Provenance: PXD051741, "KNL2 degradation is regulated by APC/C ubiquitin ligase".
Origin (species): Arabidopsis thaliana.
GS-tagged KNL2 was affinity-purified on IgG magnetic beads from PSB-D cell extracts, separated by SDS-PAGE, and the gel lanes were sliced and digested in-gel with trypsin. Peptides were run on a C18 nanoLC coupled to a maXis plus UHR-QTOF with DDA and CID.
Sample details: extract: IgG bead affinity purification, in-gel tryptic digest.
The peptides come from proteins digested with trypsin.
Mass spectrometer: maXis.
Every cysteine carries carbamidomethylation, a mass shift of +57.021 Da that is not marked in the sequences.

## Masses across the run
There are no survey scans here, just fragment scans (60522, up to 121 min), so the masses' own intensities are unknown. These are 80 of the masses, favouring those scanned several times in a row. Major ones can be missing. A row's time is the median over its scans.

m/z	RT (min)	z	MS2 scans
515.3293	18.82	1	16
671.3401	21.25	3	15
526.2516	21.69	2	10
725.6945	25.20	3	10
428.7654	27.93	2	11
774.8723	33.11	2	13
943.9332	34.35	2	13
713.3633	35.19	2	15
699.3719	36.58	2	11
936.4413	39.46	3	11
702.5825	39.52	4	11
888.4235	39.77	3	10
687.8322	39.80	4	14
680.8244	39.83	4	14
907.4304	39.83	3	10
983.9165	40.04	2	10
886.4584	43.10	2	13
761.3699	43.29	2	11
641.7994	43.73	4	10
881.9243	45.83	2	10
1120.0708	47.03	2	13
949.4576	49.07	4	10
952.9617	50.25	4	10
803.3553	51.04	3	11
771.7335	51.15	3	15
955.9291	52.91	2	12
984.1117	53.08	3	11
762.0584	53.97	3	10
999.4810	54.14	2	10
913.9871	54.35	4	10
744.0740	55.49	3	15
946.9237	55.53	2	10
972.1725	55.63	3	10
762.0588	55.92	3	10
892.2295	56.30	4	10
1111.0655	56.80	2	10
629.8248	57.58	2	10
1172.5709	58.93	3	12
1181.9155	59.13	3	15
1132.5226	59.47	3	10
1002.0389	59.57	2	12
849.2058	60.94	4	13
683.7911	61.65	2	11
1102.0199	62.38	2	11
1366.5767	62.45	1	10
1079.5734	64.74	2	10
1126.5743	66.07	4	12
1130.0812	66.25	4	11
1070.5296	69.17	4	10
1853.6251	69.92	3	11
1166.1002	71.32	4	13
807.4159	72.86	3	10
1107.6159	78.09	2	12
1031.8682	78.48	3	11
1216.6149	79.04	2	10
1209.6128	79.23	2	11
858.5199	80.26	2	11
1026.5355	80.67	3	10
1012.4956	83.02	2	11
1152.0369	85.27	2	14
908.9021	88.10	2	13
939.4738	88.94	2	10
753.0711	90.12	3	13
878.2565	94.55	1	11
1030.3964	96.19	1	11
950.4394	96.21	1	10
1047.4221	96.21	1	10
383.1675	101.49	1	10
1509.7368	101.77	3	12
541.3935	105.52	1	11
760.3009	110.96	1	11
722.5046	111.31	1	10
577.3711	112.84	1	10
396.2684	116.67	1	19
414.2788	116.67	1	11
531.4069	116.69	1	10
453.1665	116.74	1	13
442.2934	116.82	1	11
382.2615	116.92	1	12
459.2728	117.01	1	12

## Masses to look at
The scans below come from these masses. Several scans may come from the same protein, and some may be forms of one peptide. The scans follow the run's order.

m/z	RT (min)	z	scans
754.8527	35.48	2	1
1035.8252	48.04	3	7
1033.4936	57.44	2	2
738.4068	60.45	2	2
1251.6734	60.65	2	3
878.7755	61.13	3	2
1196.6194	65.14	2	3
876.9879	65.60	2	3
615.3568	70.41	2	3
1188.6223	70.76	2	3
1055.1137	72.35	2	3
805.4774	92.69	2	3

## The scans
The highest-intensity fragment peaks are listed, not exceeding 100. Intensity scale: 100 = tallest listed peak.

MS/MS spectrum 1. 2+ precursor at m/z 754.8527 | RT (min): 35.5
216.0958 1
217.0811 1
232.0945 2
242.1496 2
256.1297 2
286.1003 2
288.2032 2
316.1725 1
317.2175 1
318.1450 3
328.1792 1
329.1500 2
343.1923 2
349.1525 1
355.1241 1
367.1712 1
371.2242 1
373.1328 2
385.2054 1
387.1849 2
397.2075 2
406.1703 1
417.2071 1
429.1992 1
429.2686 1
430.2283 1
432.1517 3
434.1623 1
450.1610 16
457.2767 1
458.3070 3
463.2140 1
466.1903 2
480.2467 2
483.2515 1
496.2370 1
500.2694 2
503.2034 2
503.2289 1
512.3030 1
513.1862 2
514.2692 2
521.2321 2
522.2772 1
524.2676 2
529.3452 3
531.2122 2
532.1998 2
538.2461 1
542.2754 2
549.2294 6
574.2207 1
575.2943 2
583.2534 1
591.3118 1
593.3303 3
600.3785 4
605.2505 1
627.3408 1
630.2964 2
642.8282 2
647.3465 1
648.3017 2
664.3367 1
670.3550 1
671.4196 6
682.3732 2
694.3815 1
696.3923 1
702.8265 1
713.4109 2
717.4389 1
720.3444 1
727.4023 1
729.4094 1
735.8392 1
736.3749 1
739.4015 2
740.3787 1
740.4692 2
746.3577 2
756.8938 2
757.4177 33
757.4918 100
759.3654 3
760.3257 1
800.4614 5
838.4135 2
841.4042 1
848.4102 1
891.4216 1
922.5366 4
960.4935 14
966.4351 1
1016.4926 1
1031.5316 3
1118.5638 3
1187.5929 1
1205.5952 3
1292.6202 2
Marked peaks: 288.2032 = y(2), 458.3070 = y(4), 529.3452 = y(5), 600.3785 = y(6), 671.4196 = y(7), 800.4614 = y(8), 960.4935 = y(9), 1031.5316 = y(10), 1118.5638 = y(11), 1205.5952 = y(12), 1292.6202 = y(13), 217.0811 = b(2), 1187.5929 = y(12)-H2O, 702.8265 = y(14)-NH3(2+), 286.1003 = b(3)-H2O, 373.1328 = b(4)-H2O
Best hit: SESSSACEAAAGLIR
Estimated probability: 99%
Source protein: phosphoglucomutase (alpha-D-glucose-1,6-bisphosphate-dependent) (AT9943_LOCUS2029, A0A7G2DSK9)

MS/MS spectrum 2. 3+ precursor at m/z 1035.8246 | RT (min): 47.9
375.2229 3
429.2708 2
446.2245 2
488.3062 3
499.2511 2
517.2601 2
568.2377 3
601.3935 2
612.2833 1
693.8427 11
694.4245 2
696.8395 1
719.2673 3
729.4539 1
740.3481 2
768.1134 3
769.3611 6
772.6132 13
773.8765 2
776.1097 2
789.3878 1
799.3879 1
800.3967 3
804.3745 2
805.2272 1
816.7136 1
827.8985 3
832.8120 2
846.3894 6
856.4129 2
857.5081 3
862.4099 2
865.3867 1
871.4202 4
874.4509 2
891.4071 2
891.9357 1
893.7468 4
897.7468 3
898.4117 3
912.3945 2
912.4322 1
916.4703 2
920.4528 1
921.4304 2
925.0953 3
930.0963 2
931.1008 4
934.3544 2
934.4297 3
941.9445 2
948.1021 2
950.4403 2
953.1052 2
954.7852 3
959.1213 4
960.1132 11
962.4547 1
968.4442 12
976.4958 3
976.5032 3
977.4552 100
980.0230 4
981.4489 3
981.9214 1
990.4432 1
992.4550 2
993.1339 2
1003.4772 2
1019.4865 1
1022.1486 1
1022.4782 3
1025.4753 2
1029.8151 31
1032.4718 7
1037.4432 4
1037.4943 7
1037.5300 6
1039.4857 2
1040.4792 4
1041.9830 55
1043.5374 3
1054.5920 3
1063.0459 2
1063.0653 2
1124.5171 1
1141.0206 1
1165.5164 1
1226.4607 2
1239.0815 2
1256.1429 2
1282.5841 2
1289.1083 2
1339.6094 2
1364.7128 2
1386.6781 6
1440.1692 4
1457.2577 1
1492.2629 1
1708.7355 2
Marked peaks: none made
Best hit: no reliable match

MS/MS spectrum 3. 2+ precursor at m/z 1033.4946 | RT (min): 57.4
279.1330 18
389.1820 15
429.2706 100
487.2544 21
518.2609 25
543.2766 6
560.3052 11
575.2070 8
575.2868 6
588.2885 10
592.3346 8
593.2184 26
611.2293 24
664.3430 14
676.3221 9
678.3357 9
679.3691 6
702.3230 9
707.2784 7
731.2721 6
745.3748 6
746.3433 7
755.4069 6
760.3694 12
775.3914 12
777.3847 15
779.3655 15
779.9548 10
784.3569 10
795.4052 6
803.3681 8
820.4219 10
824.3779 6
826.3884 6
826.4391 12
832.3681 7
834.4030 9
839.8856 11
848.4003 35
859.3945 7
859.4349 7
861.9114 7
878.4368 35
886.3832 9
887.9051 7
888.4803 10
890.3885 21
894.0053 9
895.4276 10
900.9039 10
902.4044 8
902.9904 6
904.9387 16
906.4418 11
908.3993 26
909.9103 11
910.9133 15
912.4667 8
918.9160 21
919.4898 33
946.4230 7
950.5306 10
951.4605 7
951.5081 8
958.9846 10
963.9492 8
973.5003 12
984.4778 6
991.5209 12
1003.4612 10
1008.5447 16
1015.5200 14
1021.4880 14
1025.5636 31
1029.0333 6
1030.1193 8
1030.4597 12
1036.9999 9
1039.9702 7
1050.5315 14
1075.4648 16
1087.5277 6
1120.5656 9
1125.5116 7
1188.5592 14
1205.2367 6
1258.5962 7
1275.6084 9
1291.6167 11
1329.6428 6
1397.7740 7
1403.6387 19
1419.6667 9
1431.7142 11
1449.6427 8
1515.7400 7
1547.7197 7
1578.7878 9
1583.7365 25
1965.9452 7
Marked peaks: none made
Best hit: unidentified

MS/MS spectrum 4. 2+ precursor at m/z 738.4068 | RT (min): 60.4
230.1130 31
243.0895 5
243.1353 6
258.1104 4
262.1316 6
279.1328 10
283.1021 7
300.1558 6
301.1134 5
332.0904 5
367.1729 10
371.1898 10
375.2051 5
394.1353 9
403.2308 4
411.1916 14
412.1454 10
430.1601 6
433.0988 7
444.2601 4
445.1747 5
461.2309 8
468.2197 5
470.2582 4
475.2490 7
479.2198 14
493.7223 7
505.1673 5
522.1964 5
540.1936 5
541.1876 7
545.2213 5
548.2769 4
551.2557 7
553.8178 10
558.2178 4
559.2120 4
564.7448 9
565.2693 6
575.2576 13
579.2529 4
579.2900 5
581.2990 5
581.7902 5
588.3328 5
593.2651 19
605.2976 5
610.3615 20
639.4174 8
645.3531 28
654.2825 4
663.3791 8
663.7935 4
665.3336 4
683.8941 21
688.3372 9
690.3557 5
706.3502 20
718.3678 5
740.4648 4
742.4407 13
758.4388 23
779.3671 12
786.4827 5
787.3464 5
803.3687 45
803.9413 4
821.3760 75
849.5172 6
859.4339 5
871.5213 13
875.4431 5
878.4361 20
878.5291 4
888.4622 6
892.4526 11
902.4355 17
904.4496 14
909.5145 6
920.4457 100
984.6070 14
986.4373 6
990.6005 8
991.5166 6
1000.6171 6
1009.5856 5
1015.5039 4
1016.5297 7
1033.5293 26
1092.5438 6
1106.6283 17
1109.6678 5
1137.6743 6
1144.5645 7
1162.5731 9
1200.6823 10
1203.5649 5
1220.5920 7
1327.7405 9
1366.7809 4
Marked peaks: 475.2490 = y(4), 588.3328 = y(5), 645.3531 = y(6), 758.4388 = y(7), 871.5213 = y(8), 984.6070 = y(9), 1200.6823 = y(11), 718.3678 = b(7)
Best hit: FGASELLLGLNVDK
Estimated probability: 90%
Source protein: phosphoglucomutase (alpha-D-glucose-1,6-bisphosphate-dependent) (AT9943_LOCUS2029, A0A7G2DSK9)
Probably mixed in: LGEHNIDVLEGNEQFINAAK [z=3] - 300.1558 = b(3), 403.2308 = y(4), 551.2557 = b(5), 663.3791 = y(6), 779.3671 = b(7), 878.4361 = b(8), 991.5166 = b(9), 1220.5920 = y(11)

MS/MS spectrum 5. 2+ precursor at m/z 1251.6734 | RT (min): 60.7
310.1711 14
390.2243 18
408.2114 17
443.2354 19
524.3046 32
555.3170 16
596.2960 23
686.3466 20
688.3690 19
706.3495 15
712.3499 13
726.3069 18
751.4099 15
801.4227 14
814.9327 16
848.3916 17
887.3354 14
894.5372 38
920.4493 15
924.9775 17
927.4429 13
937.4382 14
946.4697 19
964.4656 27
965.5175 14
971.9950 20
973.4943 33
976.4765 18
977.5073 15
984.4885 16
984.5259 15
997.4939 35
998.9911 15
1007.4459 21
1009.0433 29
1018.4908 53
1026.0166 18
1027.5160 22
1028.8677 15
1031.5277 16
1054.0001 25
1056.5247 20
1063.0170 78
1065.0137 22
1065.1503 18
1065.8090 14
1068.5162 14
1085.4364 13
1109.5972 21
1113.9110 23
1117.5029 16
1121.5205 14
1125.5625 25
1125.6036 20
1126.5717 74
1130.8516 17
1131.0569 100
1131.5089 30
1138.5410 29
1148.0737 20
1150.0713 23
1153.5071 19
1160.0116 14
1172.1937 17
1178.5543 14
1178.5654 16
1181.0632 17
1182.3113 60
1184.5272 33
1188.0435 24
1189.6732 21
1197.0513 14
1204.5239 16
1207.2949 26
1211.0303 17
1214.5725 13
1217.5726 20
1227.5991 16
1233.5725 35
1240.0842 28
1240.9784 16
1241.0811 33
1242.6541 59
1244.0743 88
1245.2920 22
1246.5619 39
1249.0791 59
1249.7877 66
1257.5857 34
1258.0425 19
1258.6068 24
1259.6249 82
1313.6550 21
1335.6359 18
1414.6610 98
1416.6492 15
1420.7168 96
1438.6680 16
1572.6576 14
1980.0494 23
Marked peaks: 310.1711 = y(2), 524.3046 = y(4), 1189.6732 = y(10), 965.5175 = y(17)(2+), 1009.0433 = y(18)(2+), 1313.6550 = b(13), 555.3170 = b(6)-H2O, 1242.6541 = parent-H2O(2+)
Best hit: LTALSSPSQSLNNPINLEVTLYK
Estimated probability: 60%
Source protein: phosphoglucomutase (alpha-D-glucose-1,6-bisphosphate-dependent) (AT9943_LOCUS2029, A0A7G2DSK9), if the peptide is right

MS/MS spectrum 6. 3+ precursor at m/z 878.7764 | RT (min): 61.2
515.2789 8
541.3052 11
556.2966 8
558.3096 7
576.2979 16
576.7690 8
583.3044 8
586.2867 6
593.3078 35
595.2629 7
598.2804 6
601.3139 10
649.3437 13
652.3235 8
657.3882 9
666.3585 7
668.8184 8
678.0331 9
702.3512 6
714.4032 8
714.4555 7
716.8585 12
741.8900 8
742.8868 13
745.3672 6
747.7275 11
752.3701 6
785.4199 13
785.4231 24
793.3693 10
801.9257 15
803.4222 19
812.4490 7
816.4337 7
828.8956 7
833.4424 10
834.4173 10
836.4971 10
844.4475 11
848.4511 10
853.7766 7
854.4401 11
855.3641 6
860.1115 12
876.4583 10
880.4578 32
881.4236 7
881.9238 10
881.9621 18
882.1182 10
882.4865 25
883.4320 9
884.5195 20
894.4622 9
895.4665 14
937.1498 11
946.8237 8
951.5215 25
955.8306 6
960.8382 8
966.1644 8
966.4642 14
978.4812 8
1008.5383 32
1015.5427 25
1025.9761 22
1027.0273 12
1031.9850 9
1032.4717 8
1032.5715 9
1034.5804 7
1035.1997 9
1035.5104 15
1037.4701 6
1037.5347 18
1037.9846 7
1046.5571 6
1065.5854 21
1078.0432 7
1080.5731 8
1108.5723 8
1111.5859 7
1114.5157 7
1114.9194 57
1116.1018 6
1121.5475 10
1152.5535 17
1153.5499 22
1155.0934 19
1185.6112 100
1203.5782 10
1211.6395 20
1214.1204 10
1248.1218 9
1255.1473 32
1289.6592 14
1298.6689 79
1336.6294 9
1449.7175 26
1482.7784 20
Marked peaks: 576.2979 = y(5), 803.4222 = y(7), 1185.6112 = y(11), 593.3078 = y(11)(2+), 1482.7784 = y(14), 741.8900 = y(14)(2+), 966.4642 = b(8), 1152.5535 = b(9), 576.7690 = b(9)(2+), 1336.6294 = b(11), 668.8184 = b(11)(2+), 1449.7175 = b(12), 785.4199 = y(7)-H2O, 1153.5499 = b(9) M+1
Best hit: SFRPDLYSWPSLPDGINIEQTAK
Estimated probability: 90%
Source protein: phosphoglucomutase (alpha-D-glucose-1,6-bisphosphate-dependent) (AT9943_LOCUS2029, A0A7G2DSK9)

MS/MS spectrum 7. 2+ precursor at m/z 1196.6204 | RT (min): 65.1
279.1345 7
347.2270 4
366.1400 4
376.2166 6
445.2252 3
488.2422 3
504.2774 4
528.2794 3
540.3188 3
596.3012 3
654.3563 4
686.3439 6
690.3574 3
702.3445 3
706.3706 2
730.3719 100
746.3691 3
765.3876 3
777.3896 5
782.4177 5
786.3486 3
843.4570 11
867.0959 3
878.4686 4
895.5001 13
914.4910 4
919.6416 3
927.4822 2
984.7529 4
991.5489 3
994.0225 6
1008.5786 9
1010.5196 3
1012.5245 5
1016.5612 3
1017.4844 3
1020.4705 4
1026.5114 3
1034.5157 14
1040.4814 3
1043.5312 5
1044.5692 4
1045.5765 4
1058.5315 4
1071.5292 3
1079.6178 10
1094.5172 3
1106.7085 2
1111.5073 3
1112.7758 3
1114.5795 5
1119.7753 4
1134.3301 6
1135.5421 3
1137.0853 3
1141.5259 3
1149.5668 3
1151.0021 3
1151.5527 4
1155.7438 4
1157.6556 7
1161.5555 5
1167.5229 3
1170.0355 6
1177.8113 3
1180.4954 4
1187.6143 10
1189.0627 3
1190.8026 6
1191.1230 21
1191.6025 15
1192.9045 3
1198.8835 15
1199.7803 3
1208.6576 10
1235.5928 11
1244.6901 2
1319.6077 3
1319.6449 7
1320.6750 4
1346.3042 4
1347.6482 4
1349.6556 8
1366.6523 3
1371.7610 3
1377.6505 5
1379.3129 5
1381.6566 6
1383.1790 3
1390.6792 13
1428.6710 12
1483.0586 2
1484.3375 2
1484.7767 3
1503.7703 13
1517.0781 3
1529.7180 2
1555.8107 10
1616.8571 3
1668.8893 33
Marked peaks: 347.2270 = y(3), 1034.5157 = y(9), 1235.5928 = y(11), 1044.5692 = b(10), 1157.6556 = b(11), 1244.6901 = b(12), 1017.4844 = y(9)-NH3, 1187.6143 = parent-H2O(2+), 1045.5765 = b(10) M+1
Best hit: NAISVIEFGIISNPNM[Oxidation]DTIISK
Estimated probability: 60%
Source protein: phosphoglucomutase (alpha-D-glucose-1,6-bisphosphate-dependent) (AT9943_LOCUS2029, A0A7G2DSK9), if the peptide is right

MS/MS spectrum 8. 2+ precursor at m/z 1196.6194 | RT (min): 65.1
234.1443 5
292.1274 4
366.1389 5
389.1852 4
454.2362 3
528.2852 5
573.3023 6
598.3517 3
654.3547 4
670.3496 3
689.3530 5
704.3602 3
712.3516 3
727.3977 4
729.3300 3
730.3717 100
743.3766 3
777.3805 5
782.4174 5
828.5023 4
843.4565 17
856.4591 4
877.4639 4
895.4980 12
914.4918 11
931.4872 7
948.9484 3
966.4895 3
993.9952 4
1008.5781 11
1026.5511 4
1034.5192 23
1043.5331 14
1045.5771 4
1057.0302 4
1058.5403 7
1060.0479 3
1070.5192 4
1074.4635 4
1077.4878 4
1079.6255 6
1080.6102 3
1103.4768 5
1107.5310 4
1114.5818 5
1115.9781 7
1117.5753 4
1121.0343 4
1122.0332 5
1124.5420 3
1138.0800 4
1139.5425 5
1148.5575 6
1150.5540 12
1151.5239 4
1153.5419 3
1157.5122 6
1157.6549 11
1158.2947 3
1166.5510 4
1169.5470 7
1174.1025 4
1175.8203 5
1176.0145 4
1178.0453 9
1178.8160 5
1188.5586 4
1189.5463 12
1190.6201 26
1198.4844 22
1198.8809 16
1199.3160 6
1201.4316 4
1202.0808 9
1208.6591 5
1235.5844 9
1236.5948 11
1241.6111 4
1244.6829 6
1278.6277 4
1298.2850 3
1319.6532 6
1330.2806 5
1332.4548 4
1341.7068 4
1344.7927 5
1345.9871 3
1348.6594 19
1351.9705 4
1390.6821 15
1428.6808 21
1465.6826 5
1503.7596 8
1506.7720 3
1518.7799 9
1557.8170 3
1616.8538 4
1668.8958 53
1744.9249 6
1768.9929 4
Marked peaks: 234.1443 = y(2), 1034.5192 = y(9), 1148.5575 = y(10), 1235.5844 = y(11), 1518.7799 = y(14), 598.3517 = b(6), 727.3977 = b(7), 931.4872 = b(9), 1157.6549 = b(11), 1244.6829 = b(12), 856.4591 = b(8)-H2O, 1026.5511 = b(10)-H2O, 1341.7068 = b(13)-NH3, 1236.5948 = y(11) M+1
Best hit: NAISVIEFGIISNPNM[Oxidation]DTIISK
Estimated probability: 90%
Source protein: phosphoglucomutase (alpha-D-glucose-1,6-bisphosphate-dependent) (AT9943_LOCUS2029, A0A7G2DSK9)

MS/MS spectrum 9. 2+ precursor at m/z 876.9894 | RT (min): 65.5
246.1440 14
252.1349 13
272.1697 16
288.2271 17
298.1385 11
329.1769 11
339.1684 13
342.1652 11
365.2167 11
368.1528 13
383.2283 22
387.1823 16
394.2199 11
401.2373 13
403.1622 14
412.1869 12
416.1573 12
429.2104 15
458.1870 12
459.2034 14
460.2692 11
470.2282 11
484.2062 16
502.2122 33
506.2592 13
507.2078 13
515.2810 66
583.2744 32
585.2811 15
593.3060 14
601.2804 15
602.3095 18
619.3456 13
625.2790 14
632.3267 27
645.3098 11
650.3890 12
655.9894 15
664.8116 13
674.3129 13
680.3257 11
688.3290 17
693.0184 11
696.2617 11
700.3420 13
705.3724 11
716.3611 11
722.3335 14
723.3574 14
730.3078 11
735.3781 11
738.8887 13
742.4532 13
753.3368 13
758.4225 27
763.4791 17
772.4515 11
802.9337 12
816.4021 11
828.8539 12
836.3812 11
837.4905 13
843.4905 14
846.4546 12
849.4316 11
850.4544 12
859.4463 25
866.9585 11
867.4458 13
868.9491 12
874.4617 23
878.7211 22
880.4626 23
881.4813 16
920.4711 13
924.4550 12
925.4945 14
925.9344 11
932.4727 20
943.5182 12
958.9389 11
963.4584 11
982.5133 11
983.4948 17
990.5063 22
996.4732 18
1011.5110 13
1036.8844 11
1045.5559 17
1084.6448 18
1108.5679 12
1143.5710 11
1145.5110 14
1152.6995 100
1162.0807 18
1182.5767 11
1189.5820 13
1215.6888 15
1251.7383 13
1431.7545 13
Marked peaks: 772.4515 = y(8), 843.4905 = y(9), 1152.6995 = y(12), 387.1823 = b(4), 502.2122 = b(5), 601.2804 = b(6), 298.1385 = b(3)-H2O, 484.2062 = b(5)-H2O, 583.2744 = b(6)-H2O, 680.3257 = b(7)-H2O
Best hit: DSLADVPVLALTATAAPK
Estimated probability: 90%
Source protein: ATP-dependent DNA helicase Q-like 3 (RECQL3, Q9FT72)

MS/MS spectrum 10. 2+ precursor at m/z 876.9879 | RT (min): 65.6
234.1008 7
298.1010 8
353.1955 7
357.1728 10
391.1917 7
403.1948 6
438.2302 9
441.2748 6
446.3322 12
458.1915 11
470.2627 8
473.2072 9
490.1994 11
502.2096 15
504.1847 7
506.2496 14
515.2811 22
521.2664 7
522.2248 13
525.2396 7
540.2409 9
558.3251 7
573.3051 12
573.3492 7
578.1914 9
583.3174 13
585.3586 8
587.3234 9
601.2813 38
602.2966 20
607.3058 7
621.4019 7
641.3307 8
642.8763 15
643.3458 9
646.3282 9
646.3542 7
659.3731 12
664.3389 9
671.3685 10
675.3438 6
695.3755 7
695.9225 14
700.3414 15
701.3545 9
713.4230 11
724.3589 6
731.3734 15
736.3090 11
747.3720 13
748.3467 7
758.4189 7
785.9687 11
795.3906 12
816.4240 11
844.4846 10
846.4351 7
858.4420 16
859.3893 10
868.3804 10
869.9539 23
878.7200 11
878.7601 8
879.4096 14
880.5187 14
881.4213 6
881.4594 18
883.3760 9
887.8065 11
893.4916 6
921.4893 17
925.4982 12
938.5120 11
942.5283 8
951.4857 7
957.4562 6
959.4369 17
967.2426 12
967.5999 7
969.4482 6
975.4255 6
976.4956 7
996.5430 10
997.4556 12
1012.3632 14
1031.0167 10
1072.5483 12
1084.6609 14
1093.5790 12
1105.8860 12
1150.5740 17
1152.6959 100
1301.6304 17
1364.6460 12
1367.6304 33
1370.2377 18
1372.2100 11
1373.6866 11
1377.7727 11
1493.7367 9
The same precursor as scan 9 and at about the same time. Recurring here: scan 9's b(5), b(6) and y(12).
Marked peaks: 558.3251 = y(6), 659.3731 = y(7), 1152.6959 = y(12), 502.2096 = b(5), 601.2813 = b(6), 470.2627 = y(5)-NH3
Best hit: DSLADVPVLALTATAAPK
Estimated probability: 60%
Source protein: ATP-dependent DNA helicase Q-like 3 (RECQL3, Q9FT72), if the peptide is right

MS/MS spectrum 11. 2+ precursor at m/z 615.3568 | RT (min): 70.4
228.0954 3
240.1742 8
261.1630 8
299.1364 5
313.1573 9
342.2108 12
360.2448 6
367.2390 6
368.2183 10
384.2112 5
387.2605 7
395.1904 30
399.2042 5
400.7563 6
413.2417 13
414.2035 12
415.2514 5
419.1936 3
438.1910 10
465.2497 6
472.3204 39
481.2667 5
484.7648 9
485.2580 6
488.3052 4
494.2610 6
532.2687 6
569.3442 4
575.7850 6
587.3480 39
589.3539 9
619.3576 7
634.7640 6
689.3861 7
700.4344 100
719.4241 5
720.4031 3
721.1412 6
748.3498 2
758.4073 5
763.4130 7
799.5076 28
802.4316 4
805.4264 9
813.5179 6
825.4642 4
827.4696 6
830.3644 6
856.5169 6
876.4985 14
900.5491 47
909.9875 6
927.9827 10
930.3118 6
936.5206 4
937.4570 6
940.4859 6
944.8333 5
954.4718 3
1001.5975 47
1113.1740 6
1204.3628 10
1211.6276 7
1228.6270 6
Marked peaks: 472.3204 = y(4), 587.3480 = y(5), 700.4344 = y(6), 799.5076 = y(7), 900.5491 = y(8), 1001.5975 = y(9), 758.4073 = b(7), 342.2108 = y(3)-NH3, 569.3442 = y(5)-H2O, 413.2417 = int LDLA, 415.2514 = int ITTV
Best hit: DITTVLDLALR
Estimated probability: 99%
Source protein: phosphoglucomutase (alpha-D-glucose-1,6-bisphosphate-dependent) (AT9943_LOCUS2029, A0A7G2DSK9)

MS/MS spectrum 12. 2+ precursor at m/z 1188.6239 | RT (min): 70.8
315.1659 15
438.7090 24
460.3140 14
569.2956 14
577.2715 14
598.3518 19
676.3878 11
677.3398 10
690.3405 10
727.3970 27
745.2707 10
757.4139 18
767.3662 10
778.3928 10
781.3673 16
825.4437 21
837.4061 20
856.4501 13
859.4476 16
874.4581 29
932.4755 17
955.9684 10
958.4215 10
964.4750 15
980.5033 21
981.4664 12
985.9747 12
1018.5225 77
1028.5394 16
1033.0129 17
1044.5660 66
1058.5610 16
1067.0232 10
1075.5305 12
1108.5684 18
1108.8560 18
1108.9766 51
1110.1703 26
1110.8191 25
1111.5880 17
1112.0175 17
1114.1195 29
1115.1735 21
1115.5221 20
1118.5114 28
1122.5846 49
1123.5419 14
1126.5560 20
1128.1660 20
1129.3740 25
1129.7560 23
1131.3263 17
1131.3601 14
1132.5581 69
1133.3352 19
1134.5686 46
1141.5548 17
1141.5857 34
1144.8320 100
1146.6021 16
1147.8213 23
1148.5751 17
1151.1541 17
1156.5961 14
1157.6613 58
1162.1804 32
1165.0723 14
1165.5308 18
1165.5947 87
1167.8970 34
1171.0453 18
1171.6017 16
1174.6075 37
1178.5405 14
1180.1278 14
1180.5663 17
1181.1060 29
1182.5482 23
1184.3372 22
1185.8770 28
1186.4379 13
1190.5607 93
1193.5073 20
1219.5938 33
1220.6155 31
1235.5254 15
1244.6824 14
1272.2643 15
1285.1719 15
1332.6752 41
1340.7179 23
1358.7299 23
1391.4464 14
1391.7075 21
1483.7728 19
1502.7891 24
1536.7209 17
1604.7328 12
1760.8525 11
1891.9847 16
Compared with scan 8, the neutral mass is about 15.99 Da lighter. Shared peaks include scan 8's b(6), b(7), b(11) and b(12). Moved by the same mass: scan 8's y(9) to 1018.5225, y(10) to 1132.5581, y(11) to 1219.5938, y(14) to 1502.7891.
Marked peaks: 460.3140 = y(4), 676.3878 = y(6), 1018.5225 = y(9), 1132.5581 = y(10), 1219.5938 = y(11), 1332.6752 = y(12), 1502.7891 = y(14), 825.4437 = y(15)(2+), 1891.9847 = y(17), 598.3518 = b(6), 727.3970 = b(7), 874.4581 = b(8), 1044.5660 = b(10), 1157.6613 = b(11), 1244.6824 = b(12), 1358.7299 = b(13), 1115.5221 = y(10)-NH3, 1122.5846 = y(21)-H2O(2+), 856.4501 = b(8)-H2O, 1340.7179 = b(13)-H2O, 1180.1278 = parent-NH3(2+), 315.1659 = int ISN
Best hit: NAISVIEFGIISNPNMDTIISK
Estimated probability: 90%
Source protein: phosphoglucomutase (alpha-D-glucose-1,6-bisphosphate-dependent) (AT9943_LOCUS2029, A0A7G2DSK9)

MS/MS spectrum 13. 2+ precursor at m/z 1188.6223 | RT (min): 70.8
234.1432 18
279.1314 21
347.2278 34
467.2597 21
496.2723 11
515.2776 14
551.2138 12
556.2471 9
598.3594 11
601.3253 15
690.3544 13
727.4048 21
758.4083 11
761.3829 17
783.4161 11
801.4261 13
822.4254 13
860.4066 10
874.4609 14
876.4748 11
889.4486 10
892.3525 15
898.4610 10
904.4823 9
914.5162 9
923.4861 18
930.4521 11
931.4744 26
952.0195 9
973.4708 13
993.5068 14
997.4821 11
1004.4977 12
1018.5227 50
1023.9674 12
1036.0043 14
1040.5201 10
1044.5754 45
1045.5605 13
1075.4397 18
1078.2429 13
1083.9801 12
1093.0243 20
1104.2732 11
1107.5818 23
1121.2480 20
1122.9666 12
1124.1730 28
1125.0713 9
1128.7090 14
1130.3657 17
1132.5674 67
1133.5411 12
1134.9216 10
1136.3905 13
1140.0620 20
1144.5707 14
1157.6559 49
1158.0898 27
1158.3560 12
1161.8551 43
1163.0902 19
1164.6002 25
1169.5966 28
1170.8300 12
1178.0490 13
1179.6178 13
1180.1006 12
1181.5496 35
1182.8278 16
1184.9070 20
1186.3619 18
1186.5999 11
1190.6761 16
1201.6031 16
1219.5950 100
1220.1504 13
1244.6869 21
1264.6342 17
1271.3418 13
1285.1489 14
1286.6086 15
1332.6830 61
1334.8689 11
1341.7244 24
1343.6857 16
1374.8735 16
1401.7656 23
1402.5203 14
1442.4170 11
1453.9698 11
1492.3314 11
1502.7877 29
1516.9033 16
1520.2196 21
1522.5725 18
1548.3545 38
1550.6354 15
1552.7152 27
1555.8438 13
The same precursor as scan 12 and at about the same time. Recurring here: scan 12's b(10), b(11), b(12), y(9), y(10), y(11), y(12) and y(14).
Marked peaks: 234.1432 = y(2), 347.2278 = y(3), 1018.5227 = y(9), 1132.5674 = y(10), 1219.5950 = y(11), 1332.6830 = y(12), 1502.7877 = y(14), 598.3594 = b(6), 727.4048 = b(7), 874.4609 = b(8), 931.4744 = b(9), 1044.5754 = b(10), 1157.6559 = b(11), 1244.6869 = b(12), 1201.6031 = y(11)-H2O, 467.2597 = b(5)-H2O, 1341.7244 = b(13)-NH3, 1179.6178 = parent-H2O(2+), 1180.1006 = parent-NH3(2+)
Best hit: NAISVIEFGIISNPNMDTIISK
Estimated probability: 90%
Source protein: phosphoglucomutase (alpha-D-glucose-1,6-bisphosphate-dependent) (AT9943_LOCUS2029, A0A7G2DSK9)

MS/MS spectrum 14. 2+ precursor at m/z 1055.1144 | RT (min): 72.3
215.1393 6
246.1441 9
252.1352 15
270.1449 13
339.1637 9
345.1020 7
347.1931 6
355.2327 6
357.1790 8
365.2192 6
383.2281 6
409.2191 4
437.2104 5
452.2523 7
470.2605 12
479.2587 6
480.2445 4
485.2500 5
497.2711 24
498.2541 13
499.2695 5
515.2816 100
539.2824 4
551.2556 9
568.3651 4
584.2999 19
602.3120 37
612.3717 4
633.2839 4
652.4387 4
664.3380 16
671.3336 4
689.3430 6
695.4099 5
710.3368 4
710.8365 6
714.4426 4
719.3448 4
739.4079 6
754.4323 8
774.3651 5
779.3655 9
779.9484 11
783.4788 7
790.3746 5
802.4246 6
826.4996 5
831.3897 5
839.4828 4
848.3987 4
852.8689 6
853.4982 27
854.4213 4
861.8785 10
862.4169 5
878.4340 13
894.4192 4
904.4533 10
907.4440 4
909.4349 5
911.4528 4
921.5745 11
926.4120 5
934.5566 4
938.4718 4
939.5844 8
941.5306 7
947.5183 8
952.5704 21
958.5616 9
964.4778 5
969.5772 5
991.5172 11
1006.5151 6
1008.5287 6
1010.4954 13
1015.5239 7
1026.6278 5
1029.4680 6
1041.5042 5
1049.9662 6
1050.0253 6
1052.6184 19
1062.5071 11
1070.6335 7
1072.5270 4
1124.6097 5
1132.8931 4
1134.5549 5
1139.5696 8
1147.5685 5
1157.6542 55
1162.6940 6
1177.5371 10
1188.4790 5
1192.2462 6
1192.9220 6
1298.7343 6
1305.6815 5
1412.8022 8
Marked peaks: 947.5183 = y(9), 1157.6542 = y(11), 1412.8022 = y(14), 568.3651 = b(5), 754.4323 = b(7), 853.4982 = b(8), 952.5704 = b(9), 1162.6940 = b(11), 934.5566 = b(9)-H2O
Best hit: ILVIEEGVVPIPIIGADAYK
Estimated probability: 90%
Source protein: phosphoglucomutase (alpha-D-glucose-1,6-bisphosphate-dependent) (AT9943_LOCUS2029, A0A7G2DSK9)

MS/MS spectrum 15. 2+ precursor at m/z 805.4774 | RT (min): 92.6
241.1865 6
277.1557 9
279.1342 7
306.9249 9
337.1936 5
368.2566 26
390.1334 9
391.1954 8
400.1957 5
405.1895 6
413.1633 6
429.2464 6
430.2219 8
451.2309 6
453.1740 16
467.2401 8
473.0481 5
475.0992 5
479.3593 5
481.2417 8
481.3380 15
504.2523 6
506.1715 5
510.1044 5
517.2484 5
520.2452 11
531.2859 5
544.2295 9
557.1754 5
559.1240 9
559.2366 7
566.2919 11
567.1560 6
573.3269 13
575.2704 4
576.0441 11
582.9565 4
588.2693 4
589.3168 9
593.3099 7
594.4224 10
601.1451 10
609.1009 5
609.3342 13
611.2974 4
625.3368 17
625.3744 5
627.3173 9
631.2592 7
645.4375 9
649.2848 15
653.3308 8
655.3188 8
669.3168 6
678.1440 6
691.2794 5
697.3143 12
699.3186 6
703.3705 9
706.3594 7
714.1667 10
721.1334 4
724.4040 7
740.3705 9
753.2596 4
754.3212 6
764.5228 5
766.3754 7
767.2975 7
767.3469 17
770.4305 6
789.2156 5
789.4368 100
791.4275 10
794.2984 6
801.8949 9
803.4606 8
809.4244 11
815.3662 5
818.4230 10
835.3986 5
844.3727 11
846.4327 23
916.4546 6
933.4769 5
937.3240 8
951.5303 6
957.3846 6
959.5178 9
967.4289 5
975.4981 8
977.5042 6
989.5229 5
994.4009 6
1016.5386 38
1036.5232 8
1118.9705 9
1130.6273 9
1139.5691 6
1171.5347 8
Marked peaks: 846.4327 = y(8), 959.5178 = y(9), 1016.5386 = y(10), 368.2566 = b(3), 481.3380 = b(4), 594.4224 = b(5), 764.5228 = b(7)
Best hit: [Acetyl]-LVLILGLADELAATR
Estimated probability: 35%
Source protein: phosphoglucomutase (alpha-D-glucose-1,6-bisphosphate-dependent) (AT9943_LOCUS2029, A0A7G2DSK9), if the peptide is right

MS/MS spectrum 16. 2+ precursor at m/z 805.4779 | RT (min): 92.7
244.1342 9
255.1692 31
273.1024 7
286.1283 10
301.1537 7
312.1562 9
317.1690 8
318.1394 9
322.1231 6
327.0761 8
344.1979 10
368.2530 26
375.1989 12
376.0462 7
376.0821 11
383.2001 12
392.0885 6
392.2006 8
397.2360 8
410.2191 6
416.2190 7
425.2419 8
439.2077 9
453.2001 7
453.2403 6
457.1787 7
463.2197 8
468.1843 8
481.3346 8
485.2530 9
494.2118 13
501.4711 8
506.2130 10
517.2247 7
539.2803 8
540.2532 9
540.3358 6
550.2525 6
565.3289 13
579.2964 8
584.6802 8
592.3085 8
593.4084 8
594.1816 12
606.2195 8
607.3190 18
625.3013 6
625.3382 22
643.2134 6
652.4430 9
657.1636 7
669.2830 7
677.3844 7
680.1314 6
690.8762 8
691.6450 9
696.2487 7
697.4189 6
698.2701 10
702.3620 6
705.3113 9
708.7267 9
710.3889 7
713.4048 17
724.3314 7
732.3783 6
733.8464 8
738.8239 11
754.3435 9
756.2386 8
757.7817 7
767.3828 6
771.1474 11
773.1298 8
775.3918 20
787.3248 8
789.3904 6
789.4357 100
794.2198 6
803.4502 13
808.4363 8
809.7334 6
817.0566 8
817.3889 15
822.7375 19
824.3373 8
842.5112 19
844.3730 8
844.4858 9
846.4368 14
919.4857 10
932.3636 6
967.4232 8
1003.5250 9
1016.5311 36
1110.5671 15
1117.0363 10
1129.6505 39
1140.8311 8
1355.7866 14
Marked peaks: 775.3918 = y(7), 846.4368 = y(8), 1016.5311 = y(10), 1355.7866 = y(13), 255.1692 = b(2), 368.2530 = b(3), 481.3346 = b(4)
Best hit: [Acetyl]-LVLILGLADELAATR
Estimated probability: 35%
Source protein: phosphoglucomutase (alpha-D-glucose-1,6-bisphosphate-dependent) (AT9943_LOCUS2029, A0A7G2DSK9), if the peptide is right

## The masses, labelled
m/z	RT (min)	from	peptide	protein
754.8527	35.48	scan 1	SESSSACEAAAGLIR	phosphoglucomutase (alpha-D-glucose-1,6-bisphosphate-dependent) (A0A7G2DSK9)
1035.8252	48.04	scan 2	no label	-
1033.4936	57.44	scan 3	no label	-
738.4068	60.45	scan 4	FGASELLLGLNVDK	phosphoglucomutase (alpha-D-glucose-1,6-bisphosphate-dependent) (A0A7G2DSK9)
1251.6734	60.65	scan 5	LTALSSPSQSLNNPINLEVTLYK (uncertain)	phosphoglucomutase (alpha-D-glucose-1,6-bisphosphate-dependent) (A0A7G2DSK9), if the peptide is right
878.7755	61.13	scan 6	SFRPDLYSWPSLPDGINIEQTAK	phosphoglucomutase (alpha-D-glucose-1,6-bisphosphate-dependent) (A0A7G2DSK9)
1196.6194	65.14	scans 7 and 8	NAISVIEFGIISNPNM[Oxidation]DTIISK	phosphoglucomutase (alpha-D-glucose-1,6-bisphosphate-dependent) (A0A7G2DSK9)
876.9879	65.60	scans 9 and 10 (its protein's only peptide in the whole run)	DSLADVPVLALTATAAPK	RECQL3 (rests on one peptide)
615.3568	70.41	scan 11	DITTVLDLALR	phosphoglucomutase (alpha-D-glucose-1,6-bisphosphate-dependent) (A0A7G2DSK9)
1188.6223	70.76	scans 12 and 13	NAISVIEFGIISNPNMDTIISK	phosphoglucomutase (alpha-D-glucose-1,6-bisphosphate-dependent) (A0A7G2DSK9)
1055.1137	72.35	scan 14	ILVIEEGVVPIPIIGADAYK	phosphoglucomutase (alpha-D-glucose-1,6-bisphosphate-dependent) (A0A7G2DSK9)
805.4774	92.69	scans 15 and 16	[Acetyl]-LVLILGLADELAATR (only a guess)	phosphoglucomutase (alpha-D-glucose-1,6-bisphosphate-dependent) (A0A7G2DSK9), if the peptide is right

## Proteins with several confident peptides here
- Scans 1, 4, 6, 8, 11, 12, 13 and 14: 6 peptides of phosphoglucomutase (alpha-D-glucose-1,6-bisphosphate-dependent) (AT9943_LOCUS2029, A0A7G2DSK9). These scans cover residues 158-172, 313-355, 360-373 and 587-619 of its 1433 residues. Scans 5, 7, 15 and 16 may belong here too.